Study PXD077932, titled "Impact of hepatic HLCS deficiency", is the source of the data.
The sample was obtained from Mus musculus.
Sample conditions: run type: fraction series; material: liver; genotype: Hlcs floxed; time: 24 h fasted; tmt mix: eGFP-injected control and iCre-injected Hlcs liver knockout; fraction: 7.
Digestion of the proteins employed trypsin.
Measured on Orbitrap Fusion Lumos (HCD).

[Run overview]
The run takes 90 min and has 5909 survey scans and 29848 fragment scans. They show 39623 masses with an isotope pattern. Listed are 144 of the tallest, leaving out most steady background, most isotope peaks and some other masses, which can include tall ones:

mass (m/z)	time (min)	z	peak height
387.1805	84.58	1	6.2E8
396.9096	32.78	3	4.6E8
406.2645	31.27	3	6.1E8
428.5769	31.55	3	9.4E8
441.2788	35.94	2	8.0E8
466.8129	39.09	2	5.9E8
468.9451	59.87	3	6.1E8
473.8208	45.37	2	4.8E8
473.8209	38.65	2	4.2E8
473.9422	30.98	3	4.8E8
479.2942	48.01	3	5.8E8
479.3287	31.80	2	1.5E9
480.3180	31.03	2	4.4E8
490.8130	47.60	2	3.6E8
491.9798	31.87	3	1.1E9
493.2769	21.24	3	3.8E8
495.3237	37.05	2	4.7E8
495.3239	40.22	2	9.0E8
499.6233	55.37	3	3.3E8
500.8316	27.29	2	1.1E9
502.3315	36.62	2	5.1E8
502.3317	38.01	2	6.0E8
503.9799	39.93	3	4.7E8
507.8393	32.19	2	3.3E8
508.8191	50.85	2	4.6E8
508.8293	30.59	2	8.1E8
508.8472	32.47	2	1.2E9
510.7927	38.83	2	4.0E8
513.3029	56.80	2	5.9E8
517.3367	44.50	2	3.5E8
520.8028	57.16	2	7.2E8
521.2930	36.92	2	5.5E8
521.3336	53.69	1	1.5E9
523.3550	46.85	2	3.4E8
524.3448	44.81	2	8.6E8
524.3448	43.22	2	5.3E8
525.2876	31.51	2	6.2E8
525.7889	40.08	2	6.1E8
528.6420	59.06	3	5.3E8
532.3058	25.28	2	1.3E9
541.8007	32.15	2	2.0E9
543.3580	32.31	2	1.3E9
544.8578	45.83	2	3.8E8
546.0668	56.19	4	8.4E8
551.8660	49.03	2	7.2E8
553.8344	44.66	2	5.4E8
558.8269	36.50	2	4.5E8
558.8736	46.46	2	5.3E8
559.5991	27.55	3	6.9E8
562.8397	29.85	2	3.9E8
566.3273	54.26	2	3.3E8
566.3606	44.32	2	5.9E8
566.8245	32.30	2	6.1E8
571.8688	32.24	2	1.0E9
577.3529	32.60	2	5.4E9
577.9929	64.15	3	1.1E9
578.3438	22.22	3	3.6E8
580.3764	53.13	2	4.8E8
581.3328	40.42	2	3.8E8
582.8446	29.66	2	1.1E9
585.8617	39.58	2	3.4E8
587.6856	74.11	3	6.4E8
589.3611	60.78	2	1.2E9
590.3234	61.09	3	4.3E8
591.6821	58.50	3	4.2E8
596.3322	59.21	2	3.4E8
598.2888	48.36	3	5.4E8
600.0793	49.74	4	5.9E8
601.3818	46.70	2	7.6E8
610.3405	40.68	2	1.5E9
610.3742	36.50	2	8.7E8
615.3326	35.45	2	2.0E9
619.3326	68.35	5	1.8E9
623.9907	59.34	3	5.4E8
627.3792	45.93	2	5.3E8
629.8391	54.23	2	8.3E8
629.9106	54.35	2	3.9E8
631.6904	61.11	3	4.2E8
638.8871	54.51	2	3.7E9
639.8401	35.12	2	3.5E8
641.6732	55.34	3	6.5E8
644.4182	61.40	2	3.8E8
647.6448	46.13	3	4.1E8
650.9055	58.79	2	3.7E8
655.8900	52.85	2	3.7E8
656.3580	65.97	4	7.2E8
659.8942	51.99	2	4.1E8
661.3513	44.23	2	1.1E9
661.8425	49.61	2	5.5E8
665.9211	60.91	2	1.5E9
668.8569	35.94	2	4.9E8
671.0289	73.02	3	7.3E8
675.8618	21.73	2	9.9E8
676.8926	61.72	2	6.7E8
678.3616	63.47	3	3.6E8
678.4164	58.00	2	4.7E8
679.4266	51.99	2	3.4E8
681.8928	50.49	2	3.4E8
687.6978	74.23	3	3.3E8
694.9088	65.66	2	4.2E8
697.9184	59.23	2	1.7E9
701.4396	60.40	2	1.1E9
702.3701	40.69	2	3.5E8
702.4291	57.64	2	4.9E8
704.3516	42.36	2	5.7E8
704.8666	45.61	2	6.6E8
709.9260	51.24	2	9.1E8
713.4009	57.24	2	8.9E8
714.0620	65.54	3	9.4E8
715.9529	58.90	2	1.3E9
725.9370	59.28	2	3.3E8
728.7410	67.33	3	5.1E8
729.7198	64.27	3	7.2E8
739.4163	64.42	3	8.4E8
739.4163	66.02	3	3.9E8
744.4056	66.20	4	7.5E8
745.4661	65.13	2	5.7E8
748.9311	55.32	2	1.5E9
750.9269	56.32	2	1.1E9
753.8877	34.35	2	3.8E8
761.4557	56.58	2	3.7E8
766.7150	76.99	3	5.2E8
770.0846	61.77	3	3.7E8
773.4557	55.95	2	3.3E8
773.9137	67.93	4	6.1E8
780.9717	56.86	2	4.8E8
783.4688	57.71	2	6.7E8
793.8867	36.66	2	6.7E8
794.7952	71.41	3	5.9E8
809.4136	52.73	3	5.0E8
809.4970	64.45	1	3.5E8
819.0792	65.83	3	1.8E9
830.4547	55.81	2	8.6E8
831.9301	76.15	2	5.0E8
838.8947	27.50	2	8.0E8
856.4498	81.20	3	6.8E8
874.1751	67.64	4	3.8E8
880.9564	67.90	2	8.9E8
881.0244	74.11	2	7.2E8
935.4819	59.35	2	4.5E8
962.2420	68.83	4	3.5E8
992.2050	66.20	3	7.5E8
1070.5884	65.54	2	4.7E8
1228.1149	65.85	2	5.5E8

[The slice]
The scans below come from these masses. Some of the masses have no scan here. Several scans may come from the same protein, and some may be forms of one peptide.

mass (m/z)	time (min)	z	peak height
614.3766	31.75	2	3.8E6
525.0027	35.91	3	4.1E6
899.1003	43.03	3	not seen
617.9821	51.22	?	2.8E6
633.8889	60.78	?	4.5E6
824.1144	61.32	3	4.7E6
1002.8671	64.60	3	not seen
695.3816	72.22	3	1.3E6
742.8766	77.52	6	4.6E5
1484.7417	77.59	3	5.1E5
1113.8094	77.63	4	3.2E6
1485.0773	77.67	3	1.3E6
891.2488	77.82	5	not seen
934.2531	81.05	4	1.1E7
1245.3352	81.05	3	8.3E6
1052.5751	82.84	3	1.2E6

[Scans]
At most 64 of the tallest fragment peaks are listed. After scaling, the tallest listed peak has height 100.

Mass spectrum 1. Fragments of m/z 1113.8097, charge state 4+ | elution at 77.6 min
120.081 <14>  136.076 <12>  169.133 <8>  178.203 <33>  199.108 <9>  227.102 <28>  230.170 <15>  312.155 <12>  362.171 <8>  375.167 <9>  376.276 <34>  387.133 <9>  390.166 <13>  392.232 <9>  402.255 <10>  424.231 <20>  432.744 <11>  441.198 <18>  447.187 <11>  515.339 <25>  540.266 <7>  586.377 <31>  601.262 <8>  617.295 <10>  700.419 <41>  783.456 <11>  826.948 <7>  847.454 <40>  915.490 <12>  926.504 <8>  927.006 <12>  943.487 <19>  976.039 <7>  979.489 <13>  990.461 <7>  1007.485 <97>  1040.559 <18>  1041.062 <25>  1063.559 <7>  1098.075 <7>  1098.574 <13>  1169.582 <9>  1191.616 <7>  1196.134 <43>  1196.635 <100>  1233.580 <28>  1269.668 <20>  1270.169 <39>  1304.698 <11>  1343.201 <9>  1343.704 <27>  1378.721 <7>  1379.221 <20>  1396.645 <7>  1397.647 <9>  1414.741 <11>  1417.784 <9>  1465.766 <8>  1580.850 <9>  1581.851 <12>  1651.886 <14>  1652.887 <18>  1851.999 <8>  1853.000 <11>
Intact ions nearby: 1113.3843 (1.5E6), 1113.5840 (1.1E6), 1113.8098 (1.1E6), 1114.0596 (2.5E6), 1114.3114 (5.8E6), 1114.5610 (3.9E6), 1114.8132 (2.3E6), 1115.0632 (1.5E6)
Hits:
- [TMT6plex]-ATIANM[Oxidation]C[Carbamidomethyl]PEYGATAAFFPVDEVSIAYLLQTGREEDK[TMT6plex]	secure, 99%
From: Cytoplasmic aconitate hydratase (Aco1, P28271)
Assignments: 120.081 immonium F, 136.076 immonium Y, 199.108 internal PE-28, 227.102 internal PE, 230.170 whole tag, 312.155 internal PVD, 376.276 y1, 387.133 internal C[Carbamidomethyl]PE, 390.166 internal PEY, 402.255 b2, 441.198 internal PVDE, 447.187 internal PEYG, 515.339 b3, 540.266 internal PVDEV, 586.377 b4, 700.419 b5, 783.456 b6-64, 847.454 b6, 926.504 y14^2, 927.006 y14^2 M+1, 943.487 b7-64, 976.039 y15^2, 979.489 a7, 990.461 b7-17, 1007.485 b7, 1040.559 y16^2, 1041.062 y16^2 M+1, 1063.559 y7, 1098.075 y17^2, 1098.574 y17^2 M+1, 1169.582 b9-64, 1191.616 y8, 1196.134 y19^2, 1196.635 y19^2 M+1, 1233.580 b9, 1269.668 y20^2, 1270.169 y20^2 M+1, 1304.698 y9, 1343.201 y21^2, 1343.704 y21^2 M+1, 1378.721 y22^2, 1379.221 y22^2 M+1, 1396.645 b10, 1397.647 b10 M+1, 1417.784 y10, 1580.850 y11, 1581.851 y11 M+1, 1651.886 y12, 1652.887 y12 M+1, 1851.999 y14, 1853.000 y14 M+1

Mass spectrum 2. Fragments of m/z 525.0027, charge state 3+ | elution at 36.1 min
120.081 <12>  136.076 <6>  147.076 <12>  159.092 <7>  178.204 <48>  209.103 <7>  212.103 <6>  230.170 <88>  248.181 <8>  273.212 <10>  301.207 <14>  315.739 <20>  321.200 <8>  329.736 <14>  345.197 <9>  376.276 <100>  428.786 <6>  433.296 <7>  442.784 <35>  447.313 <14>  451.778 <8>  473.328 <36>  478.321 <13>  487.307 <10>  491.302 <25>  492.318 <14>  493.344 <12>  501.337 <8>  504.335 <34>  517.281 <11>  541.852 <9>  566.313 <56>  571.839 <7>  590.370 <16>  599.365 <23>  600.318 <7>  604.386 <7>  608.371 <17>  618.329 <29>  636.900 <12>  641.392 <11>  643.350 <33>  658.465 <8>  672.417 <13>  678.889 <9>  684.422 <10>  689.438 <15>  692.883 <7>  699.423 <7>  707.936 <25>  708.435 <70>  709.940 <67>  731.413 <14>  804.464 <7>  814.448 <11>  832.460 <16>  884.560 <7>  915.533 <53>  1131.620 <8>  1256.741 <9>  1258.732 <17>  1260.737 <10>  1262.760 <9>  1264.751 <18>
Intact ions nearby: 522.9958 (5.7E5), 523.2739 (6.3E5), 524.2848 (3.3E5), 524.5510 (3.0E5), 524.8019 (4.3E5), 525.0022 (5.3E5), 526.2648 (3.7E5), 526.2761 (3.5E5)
Hits:
- [TMT6plex]-AK[TMT6plex]PEVVDK[TMT6plex]	secure, 99%
From: 3-ketodihydrosphingosine reductase (Kdsr, Q6GV12)
Assignments: 230.170 whole tag, 273.212 a1, 301.207 b1, 329.736 b2^2, 376.276 y1, 442.784 b4^2, 491.302 y2, 492.318 b5^2, 541.852 b6^2, 590.370 y3, 599.365 b7^2, 636.900 y7^2, 658.465 b2, 672.417 y4-17, 689.438 y4, 884.560 b4, 915.533 y6

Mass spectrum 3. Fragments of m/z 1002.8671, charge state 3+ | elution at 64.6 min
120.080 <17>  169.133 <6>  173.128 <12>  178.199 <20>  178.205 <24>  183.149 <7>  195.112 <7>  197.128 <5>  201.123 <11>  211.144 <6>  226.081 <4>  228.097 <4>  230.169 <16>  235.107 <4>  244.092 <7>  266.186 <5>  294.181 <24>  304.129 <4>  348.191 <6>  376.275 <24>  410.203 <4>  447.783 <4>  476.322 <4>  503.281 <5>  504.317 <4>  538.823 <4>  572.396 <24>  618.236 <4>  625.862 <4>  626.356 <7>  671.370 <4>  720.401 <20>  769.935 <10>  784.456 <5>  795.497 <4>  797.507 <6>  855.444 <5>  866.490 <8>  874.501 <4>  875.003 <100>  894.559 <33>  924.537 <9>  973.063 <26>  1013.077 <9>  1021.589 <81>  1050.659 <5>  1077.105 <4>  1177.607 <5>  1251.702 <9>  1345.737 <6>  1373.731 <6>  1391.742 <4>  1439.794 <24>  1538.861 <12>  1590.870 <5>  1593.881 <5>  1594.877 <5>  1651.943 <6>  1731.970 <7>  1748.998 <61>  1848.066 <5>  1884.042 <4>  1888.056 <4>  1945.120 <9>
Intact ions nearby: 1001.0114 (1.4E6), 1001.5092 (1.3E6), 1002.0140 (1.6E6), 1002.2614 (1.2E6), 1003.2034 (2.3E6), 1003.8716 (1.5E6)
Hits: unassigned

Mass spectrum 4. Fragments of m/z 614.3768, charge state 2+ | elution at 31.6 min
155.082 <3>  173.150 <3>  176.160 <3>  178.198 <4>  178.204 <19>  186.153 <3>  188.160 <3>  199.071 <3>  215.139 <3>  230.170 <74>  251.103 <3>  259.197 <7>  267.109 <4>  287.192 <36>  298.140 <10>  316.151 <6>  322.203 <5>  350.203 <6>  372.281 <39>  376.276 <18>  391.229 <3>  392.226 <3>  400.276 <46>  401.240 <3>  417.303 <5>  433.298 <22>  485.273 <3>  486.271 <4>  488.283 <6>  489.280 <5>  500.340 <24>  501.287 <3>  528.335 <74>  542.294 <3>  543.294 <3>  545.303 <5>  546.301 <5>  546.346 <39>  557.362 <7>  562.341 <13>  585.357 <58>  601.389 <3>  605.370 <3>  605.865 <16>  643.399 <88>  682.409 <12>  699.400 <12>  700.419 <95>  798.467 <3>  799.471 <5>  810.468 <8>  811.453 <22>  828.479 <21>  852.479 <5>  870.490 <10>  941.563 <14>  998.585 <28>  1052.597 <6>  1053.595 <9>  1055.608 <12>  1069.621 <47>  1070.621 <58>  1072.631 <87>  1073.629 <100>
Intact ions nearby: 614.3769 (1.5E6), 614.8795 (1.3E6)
Hits:
- [TMT6plex]-GLQGPP[Oxidation]GK[TMT6plex]	probable, 90%
From: Mannose-binding protein C (Mbl2, P41317) (or a close relative)
Assignments: 155.082 internal GP, 230.170 whole tag, 259.197 a1, 287.192 b1, 322.203 y4^2, 372.281 a2, 376.276 y1, 400.276 b2, 433.298 y2, 500.340 a3, 528.335 b3, 546.346 y3, 557.362 a4, 585.357 b4, 605.370 precursor-18^2, 605.865 precursor-17^2, 643.399 y4, 682.409 b5, 700.419 y5, 811.453 y6-17, 828.479 y6, 852.479 b7, 941.563 y7

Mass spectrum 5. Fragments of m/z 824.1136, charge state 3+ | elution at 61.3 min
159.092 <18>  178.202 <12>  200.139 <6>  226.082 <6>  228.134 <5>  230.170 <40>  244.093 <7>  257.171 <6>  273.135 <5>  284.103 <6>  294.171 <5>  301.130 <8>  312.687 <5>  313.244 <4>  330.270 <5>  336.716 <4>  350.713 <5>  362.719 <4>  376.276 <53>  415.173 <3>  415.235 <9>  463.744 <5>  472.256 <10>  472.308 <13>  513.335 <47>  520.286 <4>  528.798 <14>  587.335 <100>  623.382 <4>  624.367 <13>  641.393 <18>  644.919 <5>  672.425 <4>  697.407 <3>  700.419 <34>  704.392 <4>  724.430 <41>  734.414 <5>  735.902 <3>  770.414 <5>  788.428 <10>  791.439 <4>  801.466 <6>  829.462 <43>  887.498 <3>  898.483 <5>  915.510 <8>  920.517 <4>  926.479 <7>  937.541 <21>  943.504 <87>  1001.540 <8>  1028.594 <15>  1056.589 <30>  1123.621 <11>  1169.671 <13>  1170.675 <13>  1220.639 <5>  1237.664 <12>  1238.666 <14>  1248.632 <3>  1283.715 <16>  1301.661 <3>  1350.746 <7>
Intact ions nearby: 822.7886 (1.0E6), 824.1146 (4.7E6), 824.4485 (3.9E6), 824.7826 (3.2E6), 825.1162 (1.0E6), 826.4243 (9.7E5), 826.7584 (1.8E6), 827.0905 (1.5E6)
Hits:
- K[TMT6plex]NDIENILNWNVM[Oxidation]QHK[TMT6plex]	favoured, 80%
- [TMT6plex]-KNDIENILNWNVM[Oxidation]QHK[TMT6plex]	outside chance, 15%
From: Cytoplasmic aconitate hydratase (Aco1, P28271)
Assignments (first sequence): 159.092 immonium W, 200.139 internal NI-28, 226.082 internal EN-18, 228.134 internal NI, 230.170 whole tag, 244.093 internal EN, 257.171 y2^2, 273.135 internal NW-28, 294.171 b3^2, 301.130 internal NW, 312.687 y3-17^2, 330.270 a1, 350.713 b4^2, 376.276 y1, 415.173 internal NWN, 415.235 b5^2, 463.744 b6-17^2, 472.256 b6^2, 472.308 b2, 513.335 y2, 520.286 b7-17^2, 528.798 b7^2, 587.335 b3, 623.382 y3-18, 624.367 y3-17, 641.393 y3, 672.425 a4, 700.419 b4, 724.430 y4-64, 770.414 y4-18, 788.428 y4, 801.466 a5, 829.462 b5, 887.498 y5, 915.510 a6, 926.479 b6-17, 937.541 y6-64, 943.504 b6, 1001.540 y6, 1028.594 a7, 1056.589 b7, 1123.621 y7-64, 1169.671 b8, 1170.675 b8 M+1, 1237.664 y8-64, 1238.666 y8-64 M+1, 1283.715 b9, 1301.661 y8, 1350.746 y9-64

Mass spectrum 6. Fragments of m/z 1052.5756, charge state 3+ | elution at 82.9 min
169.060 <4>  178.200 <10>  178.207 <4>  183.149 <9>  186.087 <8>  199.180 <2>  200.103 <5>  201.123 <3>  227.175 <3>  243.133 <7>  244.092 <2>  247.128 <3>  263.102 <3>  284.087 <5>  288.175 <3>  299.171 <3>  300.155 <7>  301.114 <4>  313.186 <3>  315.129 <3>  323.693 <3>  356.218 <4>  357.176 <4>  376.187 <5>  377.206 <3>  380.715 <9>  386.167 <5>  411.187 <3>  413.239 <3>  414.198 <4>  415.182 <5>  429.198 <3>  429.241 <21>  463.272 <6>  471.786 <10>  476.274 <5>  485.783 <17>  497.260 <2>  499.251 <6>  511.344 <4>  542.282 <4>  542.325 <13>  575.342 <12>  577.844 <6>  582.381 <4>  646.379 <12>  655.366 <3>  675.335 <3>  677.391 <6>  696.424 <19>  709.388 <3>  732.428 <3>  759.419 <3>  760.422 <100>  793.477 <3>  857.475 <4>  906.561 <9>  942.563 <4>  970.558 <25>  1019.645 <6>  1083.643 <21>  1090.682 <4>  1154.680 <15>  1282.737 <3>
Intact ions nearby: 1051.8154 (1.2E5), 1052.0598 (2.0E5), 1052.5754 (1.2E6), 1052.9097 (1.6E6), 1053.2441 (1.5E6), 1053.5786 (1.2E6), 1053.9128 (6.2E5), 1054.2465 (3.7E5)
Hits:
- [TMT6plex]-M[Oxidation]VVANPILAQADIDFLLGELELLGQDL	probable, 90%
From: Cysteine sulfinic acid decarboxylase (Csad, Q9DBE0)
Assignments: 186.087 internal AN, 199.180 internal IL-28, 200.103 internal AQ, 227.175 internal IL, 243.133 internal EL, 244.092 internal QD, 247.128 y2, 263.102 internal DF, 299.171 internal LGQ, 300.155 internal ADI, 301.114 internal GQD, 313.186 internal LAQ, 315.129 internal QAD, 356.218 internal LEL, 357.176 y3-18, 376.187 internal IDF, 377.206 b1, 386.167 internal AQAD, 413.239 internal LLGE, 414.198 y4-18, 415.182 y4-17, 429.198 internal GELE, 476.274 b2, 511.344 b3-64, 575.342 b3, 582.381 b4-64, 646.379 b4, 696.424 b5-64, 732.428 a5, 760.422 b5, 793.477 b6-64, 857.475 b6, 906.561 b7-64, 942.563 a7, 970.558 b7, 1019.645 b8-64, 1083.643 b8, 1090.682 b9-64, 1154.680 b9, 1282.737 b10

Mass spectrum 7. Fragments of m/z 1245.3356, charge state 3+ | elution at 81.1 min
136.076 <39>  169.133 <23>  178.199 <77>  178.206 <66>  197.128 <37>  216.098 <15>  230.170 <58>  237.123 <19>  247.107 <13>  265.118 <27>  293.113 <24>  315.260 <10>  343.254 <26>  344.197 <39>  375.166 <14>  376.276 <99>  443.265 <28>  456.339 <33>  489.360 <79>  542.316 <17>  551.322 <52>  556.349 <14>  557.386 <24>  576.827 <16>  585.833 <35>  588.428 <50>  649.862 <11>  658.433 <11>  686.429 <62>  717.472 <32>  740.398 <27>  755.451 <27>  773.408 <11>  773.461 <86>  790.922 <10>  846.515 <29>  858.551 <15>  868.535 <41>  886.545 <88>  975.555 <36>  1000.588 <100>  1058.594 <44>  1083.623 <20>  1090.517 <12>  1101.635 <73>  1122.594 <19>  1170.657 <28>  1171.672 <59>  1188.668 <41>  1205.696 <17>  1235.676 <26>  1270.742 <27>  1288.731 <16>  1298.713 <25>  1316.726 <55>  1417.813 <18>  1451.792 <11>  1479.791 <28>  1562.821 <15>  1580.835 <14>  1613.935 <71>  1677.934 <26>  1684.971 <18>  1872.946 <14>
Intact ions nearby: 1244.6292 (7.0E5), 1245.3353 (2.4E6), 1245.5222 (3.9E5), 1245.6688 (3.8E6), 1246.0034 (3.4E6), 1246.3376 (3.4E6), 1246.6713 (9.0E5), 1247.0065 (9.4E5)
Hits:
- [TMT6plex]-IITESLNTSQYTYEIAPVFVLM[Oxidation]EEEVLK[TMT6plex]	secure, 99%
From: Cysteine sulfinic acid decarboxylase (Csad, Q9DBE0)
Assignments: 136.076 immonium Y, 169.133 internal PV-28, 197.128 internal PV, 216.098 internal NT, 230.170 whole tag, 237.123 internal YT-28, 247.107 internal YT-18, 265.118 internal YT, 293.113 internal YE, 315.260 a1, 343.254 b1, 344.197 internal PVF, 376.276 y1, 443.265 internal PVFV, 456.339 b2, 489.360 y2, 556.349 internal PVFVL, 557.386 b3, 588.428 y3, 658.433 a4, 686.429 b4, 717.472 y4, 755.451 b5-18, 773.461 b5, 846.515 y5, 858.551 a6, 868.535 b6-18, 886.545 b6, 975.555 y6, 1000.588 b7, 1058.594 y7-64, 1083.623 b8-18, 1101.635 b8, 1122.594 y7, 1170.657 b9-18, 1171.672 y8-64, 1188.668 b9, 1235.676 y8, 1270.742 y9-64, 1288.731 a10, 1298.713 b10-18, 1316.726 b10, 1417.813 y10-64, 1451.792 a11, 1479.791 b11, 1562.821 b12-18, 1580.835 b12, 1613.935 y12-64, 1677.934 y12, 1684.971 y13-64, 1872.946 b14

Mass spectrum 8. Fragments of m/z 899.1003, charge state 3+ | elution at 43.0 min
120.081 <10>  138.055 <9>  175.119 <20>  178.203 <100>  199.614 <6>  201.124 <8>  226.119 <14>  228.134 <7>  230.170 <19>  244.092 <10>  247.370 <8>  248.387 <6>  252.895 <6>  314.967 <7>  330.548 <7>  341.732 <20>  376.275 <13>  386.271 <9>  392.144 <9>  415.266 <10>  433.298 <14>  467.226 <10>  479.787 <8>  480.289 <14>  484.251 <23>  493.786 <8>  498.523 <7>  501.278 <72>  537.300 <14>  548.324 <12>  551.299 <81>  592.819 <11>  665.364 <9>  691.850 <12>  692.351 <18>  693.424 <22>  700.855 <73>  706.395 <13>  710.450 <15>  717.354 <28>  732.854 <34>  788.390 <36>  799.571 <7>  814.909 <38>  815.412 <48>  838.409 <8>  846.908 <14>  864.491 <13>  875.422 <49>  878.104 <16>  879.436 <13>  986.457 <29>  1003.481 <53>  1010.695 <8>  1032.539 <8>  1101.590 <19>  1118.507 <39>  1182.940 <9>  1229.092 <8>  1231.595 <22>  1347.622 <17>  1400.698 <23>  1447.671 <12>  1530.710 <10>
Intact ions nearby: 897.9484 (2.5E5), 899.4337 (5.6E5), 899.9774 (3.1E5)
Hits:
- [TMT6plex]-RQPVFEDM[Oxidation]TDIDQSASEPQTR	secure, 99%
From: Interleukin-18 (Il18, P70380)
Assignments: 120.081 immonium F, 175.119 y1, 226.119 internal QP, 230.170 whole tag, 244.092 internal DQ, 386.271 b1, 392.144 internal FED, 484.251 y4-17, 493.786 b6^2, 501.278 y4, 551.299 b7^2, 693.424 b4-17, 710.450 b4, 717.354 y6, 732.854 b10^2, 788.390 y7, 846.908 b12^2, 875.422 y8, 986.457 y9-17, 1003.481 y9, 1101.590 b7, 1118.507 y10, 1231.595 y11, 1400.698 b10-64, 1447.671 y13, 1530.710 y14-64

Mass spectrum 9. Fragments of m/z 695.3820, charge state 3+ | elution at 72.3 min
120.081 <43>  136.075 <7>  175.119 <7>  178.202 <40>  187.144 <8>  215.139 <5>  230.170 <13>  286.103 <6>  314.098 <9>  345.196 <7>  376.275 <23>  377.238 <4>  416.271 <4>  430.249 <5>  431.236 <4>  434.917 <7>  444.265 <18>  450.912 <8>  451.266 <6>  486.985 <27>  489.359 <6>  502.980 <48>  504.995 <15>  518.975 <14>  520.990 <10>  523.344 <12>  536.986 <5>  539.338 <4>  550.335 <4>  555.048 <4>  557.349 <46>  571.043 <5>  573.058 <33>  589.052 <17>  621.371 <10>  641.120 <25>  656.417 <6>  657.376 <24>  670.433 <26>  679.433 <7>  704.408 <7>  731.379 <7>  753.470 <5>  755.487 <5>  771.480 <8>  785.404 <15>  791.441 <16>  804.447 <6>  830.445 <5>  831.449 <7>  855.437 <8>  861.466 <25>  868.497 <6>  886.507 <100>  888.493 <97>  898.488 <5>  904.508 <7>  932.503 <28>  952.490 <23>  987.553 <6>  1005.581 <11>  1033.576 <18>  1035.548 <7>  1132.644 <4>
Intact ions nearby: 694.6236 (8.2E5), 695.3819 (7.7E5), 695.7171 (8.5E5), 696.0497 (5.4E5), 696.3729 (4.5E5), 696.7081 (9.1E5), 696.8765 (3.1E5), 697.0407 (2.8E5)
Hits:
- [TMT6plex]-DVLLTDFVPSM[Oxidation]AVYIR	secure, 99%
From: Dehydrogenase/reductase SDR family member 7B (Dhrs7b, Q99J47)
Assignments: 120.081 immonium F, 136.075 immonium Y, 175.119 y1, 230.170 whole tag, 345.196 b1, 416.271 a2, 444.265 b2, 451.266 y3, 539.338 b3-18, 550.335 y4, 557.349 b3, 621.371 y5, 670.433 b4, 704.408 y6-64, 753.470 b5-18, 771.480 b5, 791.441 y7-64, 855.437 y7, 861.466 y15-18^2, 868.497 b6-18, 886.507 b6, 888.493 y8-64, 952.490 y8, 1005.581 a7, 1033.576 b7, 1132.644 b8

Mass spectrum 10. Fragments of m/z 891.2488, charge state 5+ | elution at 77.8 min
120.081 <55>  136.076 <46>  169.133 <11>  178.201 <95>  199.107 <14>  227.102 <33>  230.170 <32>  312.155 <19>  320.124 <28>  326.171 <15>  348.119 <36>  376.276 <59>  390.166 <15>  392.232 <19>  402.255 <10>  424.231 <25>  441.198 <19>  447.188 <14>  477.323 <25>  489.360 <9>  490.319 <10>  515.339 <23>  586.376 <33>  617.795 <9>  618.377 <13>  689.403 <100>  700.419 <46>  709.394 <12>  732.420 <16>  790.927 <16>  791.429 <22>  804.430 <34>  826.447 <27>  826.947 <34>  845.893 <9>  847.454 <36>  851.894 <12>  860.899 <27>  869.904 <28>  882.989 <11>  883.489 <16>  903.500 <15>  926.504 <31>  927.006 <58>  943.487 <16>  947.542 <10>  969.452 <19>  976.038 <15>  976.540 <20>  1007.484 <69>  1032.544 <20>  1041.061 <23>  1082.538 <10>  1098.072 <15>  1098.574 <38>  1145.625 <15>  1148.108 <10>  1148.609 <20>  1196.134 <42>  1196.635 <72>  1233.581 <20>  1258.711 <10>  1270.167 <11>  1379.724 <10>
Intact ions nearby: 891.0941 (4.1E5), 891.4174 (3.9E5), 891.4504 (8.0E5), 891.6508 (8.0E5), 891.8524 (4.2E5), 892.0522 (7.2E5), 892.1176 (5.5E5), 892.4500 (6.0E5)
Same neutral mass as scan 1, in a different charge state and at about the same time. Shared peaks include that scan's b6, b7, b9, y1, y14^2, y15^2, y17^2 and y19^2.
Hits:
- [TMT6plex]-ATIANM[Oxidation]C[Carbamidomethyl]PEYGATAAFFPVDEVSIAYLLQTGREEDK[TMT6plex]	probable, 90%
From: Cytoplasmic aconitate hydratase (Aco1, P28271)
Assignments: 120.081 immonium F, 136.076 immonium Y, 230.170 whole tag, 312.155 internal PVD, 376.276 y1, 390.166 internal PEY, 402.255 b2, 441.198 internal PVDE, 447.188 internal PEYG, 515.339 b3, 586.376 b4, 700.419 b5, 709.394 y10^2, 790.927 y11^2, 791.429 y11^2 M+1, 826.447 y12^2, 826.947 y12^2 M+1, 847.454 b6, 882.989 y13^2, 883.489 y13^2 M+1, 926.504 y14^2, 927.006 y14^2 M+1, 943.487 b7-64, 976.038 y15^2, 976.540 y15^2 M+1, 1007.484 b7, 1098.072 y17^2, 1098.574 y17^2 M+1, 1196.134 y19^2, 1196.635 y19^2 M+1, 1233.581 b9

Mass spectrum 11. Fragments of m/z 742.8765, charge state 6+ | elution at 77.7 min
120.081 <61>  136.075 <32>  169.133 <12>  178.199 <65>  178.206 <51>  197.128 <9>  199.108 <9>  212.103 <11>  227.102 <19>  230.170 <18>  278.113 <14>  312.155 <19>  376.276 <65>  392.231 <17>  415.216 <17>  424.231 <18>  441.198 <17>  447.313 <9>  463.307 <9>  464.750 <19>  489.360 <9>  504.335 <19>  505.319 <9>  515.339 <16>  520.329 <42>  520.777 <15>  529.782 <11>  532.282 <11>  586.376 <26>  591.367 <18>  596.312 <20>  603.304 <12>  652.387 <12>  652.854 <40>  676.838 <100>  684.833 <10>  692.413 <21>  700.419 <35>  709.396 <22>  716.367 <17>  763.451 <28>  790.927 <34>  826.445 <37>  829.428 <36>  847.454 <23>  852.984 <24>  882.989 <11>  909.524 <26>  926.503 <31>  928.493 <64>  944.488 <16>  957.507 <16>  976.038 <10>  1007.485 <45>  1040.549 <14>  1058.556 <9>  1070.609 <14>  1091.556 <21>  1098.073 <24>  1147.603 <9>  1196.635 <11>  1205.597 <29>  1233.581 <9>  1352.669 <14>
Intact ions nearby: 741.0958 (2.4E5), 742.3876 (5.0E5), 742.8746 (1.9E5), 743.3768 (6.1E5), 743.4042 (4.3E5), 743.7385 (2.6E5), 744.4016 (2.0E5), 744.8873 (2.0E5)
Same neutral mass as scan 1, in a different charge state and at about the same time. The peaks in common include scan 1's b5, b6, b7, b9, y1, y14^2, y15^2 and y17^2.
Hits:
- [TMT6plex]-ATIANM[Oxidation]C[Carbamidomethyl]PEYGATAAFFPVDEVSIAYLLQTGREEDK[TMT6plex]	secure, 99%
From: Cytoplasmic aconitate hydratase (Aco1, P28271)
Assignments: 120.081 immonium F, 136.075 immonium Y, 169.133 internal PV-28, 197.128 internal PV, 199.108 internal PE-28, 227.102 internal PE, 230.170 whole tag, 312.155 internal PVD, 376.276 y1, 441.198 internal PVDE, 515.339 b3, 532.282 y7^2, 586.376 b4, 596.312 y8^2, 652.854 y9^2, 700.419 b5, 709.396 y10^2, 790.927 y11^2, 826.445 y12^2, 847.454 b6, 882.989 y13^2, 926.503 y14^2, 976.038 y15^2, 1007.485 b7, 1098.073 y17^2, 1147.603 y18^2, 1233.581 b9

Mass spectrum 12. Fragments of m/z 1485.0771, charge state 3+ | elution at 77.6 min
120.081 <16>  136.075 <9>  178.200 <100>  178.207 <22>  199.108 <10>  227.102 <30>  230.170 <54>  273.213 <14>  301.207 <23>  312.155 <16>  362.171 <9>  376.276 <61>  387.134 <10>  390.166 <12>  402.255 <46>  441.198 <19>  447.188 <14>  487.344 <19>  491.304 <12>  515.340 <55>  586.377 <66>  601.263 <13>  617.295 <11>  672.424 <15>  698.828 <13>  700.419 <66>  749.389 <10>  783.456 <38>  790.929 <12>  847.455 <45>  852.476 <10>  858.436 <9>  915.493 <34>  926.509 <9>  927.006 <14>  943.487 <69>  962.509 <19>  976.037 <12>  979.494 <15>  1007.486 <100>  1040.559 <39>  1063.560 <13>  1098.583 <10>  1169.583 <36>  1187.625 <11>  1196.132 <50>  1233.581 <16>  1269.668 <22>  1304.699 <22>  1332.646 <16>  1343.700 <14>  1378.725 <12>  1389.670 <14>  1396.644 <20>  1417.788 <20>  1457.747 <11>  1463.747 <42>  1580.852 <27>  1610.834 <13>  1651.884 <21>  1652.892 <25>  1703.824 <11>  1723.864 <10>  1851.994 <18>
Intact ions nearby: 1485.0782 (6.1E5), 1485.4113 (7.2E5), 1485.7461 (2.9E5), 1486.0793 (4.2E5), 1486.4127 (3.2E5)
Hits:
- [TMT6plex]-ATIANM[Oxidation]C[Carbamidomethyl]PEYGATAAFFPVDEVSIAYLLQTGREEDK[TMT6plex] with an M+1 precursor	secure, 99%
From: Cytoplasmic aconitate hydratase (Aco1, P28271)
Assignments: 120.081 immonium F, 136.075 immonium Y, 199.108 internal PE-28, 227.102 internal PE, 230.170 whole tag, 273.213 a1, 301.207 b1, 312.155 internal PVD, 376.276 y1, 387.134 internal C[Carbamidomethyl]PE, 390.166 internal PEY, 402.255 b2, 441.198 internal PVDE, 447.188 internal PEYG, 487.344 a3, 491.304 y2, 515.340 b3, 586.377 b4, 672.424 a5, 700.419 b5, 749.389 y4, 783.456 b6-64, 790.929 y11^2, 847.455 b6, 926.509 y14^2, 927.006 y14^2 M+1, 943.487 b7-64, 962.509 y6, 976.037 y15^2, 979.494 a7, 1007.486 b7, 1040.559 y16^2, 1063.560 y7, 1169.583 b9-64, 1187.625 y19-17^2, 1196.132 y19^2, 1233.581 b9, 1269.668 y20^2, 1304.699 y9, 1332.646 b10-64, 1378.725 y22^2, 1389.670 b11-64, 1396.644 b10, 1417.788 y10, 1580.852 y11, 1651.884 y12, 1652.892 y12 M+1, 1703.824 b15-64, 1851.994 y14

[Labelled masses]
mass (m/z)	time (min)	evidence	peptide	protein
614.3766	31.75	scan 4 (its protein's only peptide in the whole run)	[TMT6plex]-GLQGPP[Oxidation]GK[TMT6plex]	Mbl2 (or a close relative) (rests on one peptide)
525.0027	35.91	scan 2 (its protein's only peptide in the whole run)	[TMT6plex]-AK[TMT6plex]PEVVDK[TMT6plex]	Kdsr (rests on one peptide)
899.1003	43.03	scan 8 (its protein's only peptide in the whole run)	[TMT6plex]-RQPVFEDM[Oxidation]TDIDQSASEPQTR	Il18 (rests on one peptide)
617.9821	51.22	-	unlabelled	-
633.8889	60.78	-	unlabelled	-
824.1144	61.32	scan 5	K[TMT6plex]NDIENILNWNVM[Oxidation]QHK[TMT6plex] (site uncertain)	Aco1
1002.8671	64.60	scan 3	unlabelled	-
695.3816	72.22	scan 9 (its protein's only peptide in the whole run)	[TMT6plex]-DVLLTDFVPSM[Oxidation]AVYIR	Dhrs7b (rests on one peptide)
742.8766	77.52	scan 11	[TMT6plex]-ATIANM[Oxidation]C[Carbamidomethyl]PEYGATAAFFPVDEVSIAYLLQTGREEDK[TMT6plex]	Aco1
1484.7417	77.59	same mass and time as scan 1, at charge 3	[TMT6plex]-ATIANM[Oxidation]C[Carbamidomethyl]PEYGATAAFFPVDEVSIAYLLQTGREEDK[TMT6plex]	Aco1
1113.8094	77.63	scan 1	[TMT6plex]-ATIANM[Oxidation]C[Carbamidomethyl]PEYGATAAFFPVDEVSIAYLLQTGREEDK[TMT6plex]	Aco1
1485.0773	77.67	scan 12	[TMT6plex]-ATIANM[Oxidation]C[Carbamidomethyl]PEYGATAAFFPVDEVSIAYLLQTGREEDK[TMT6plex] with an M+1 precursor	Aco1
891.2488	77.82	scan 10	[TMT6plex]-ATIANM[Oxidation]C[Carbamidomethyl]PEYGATAAFFPVDEVSIAYLLQTGREEDK[TMT6plex]	Aco1
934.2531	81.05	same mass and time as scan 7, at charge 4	[TMT6plex]-IITESLNTSQYTYEIAPVFVLM[Oxidation]EEEVLK[TMT6plex]	Csad
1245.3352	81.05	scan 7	[TMT6plex]-IITESLNTSQYTYEIAPVFVLM[Oxidation]EEEVLK[TMT6plex]	Csad
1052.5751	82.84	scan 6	[TMT6plex]-M[Oxidation]VVANPILAQADIDFLLGELELLGQDL	Csad

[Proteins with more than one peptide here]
- Scans 1, 5, 10, 11 and 12: 2 peptides of Cytoplasmic aconitate hydratase (Aco1, P28271). These scans cover residues 57-72 and 294-329 of its 889 residues.
- Scans 6 and 7: 2 peptides of Cysteine sulfinic acid decarboxylase (Csad, Q9DBE0). These scans cover residues 106-133 and 467-493 of its 493 residues.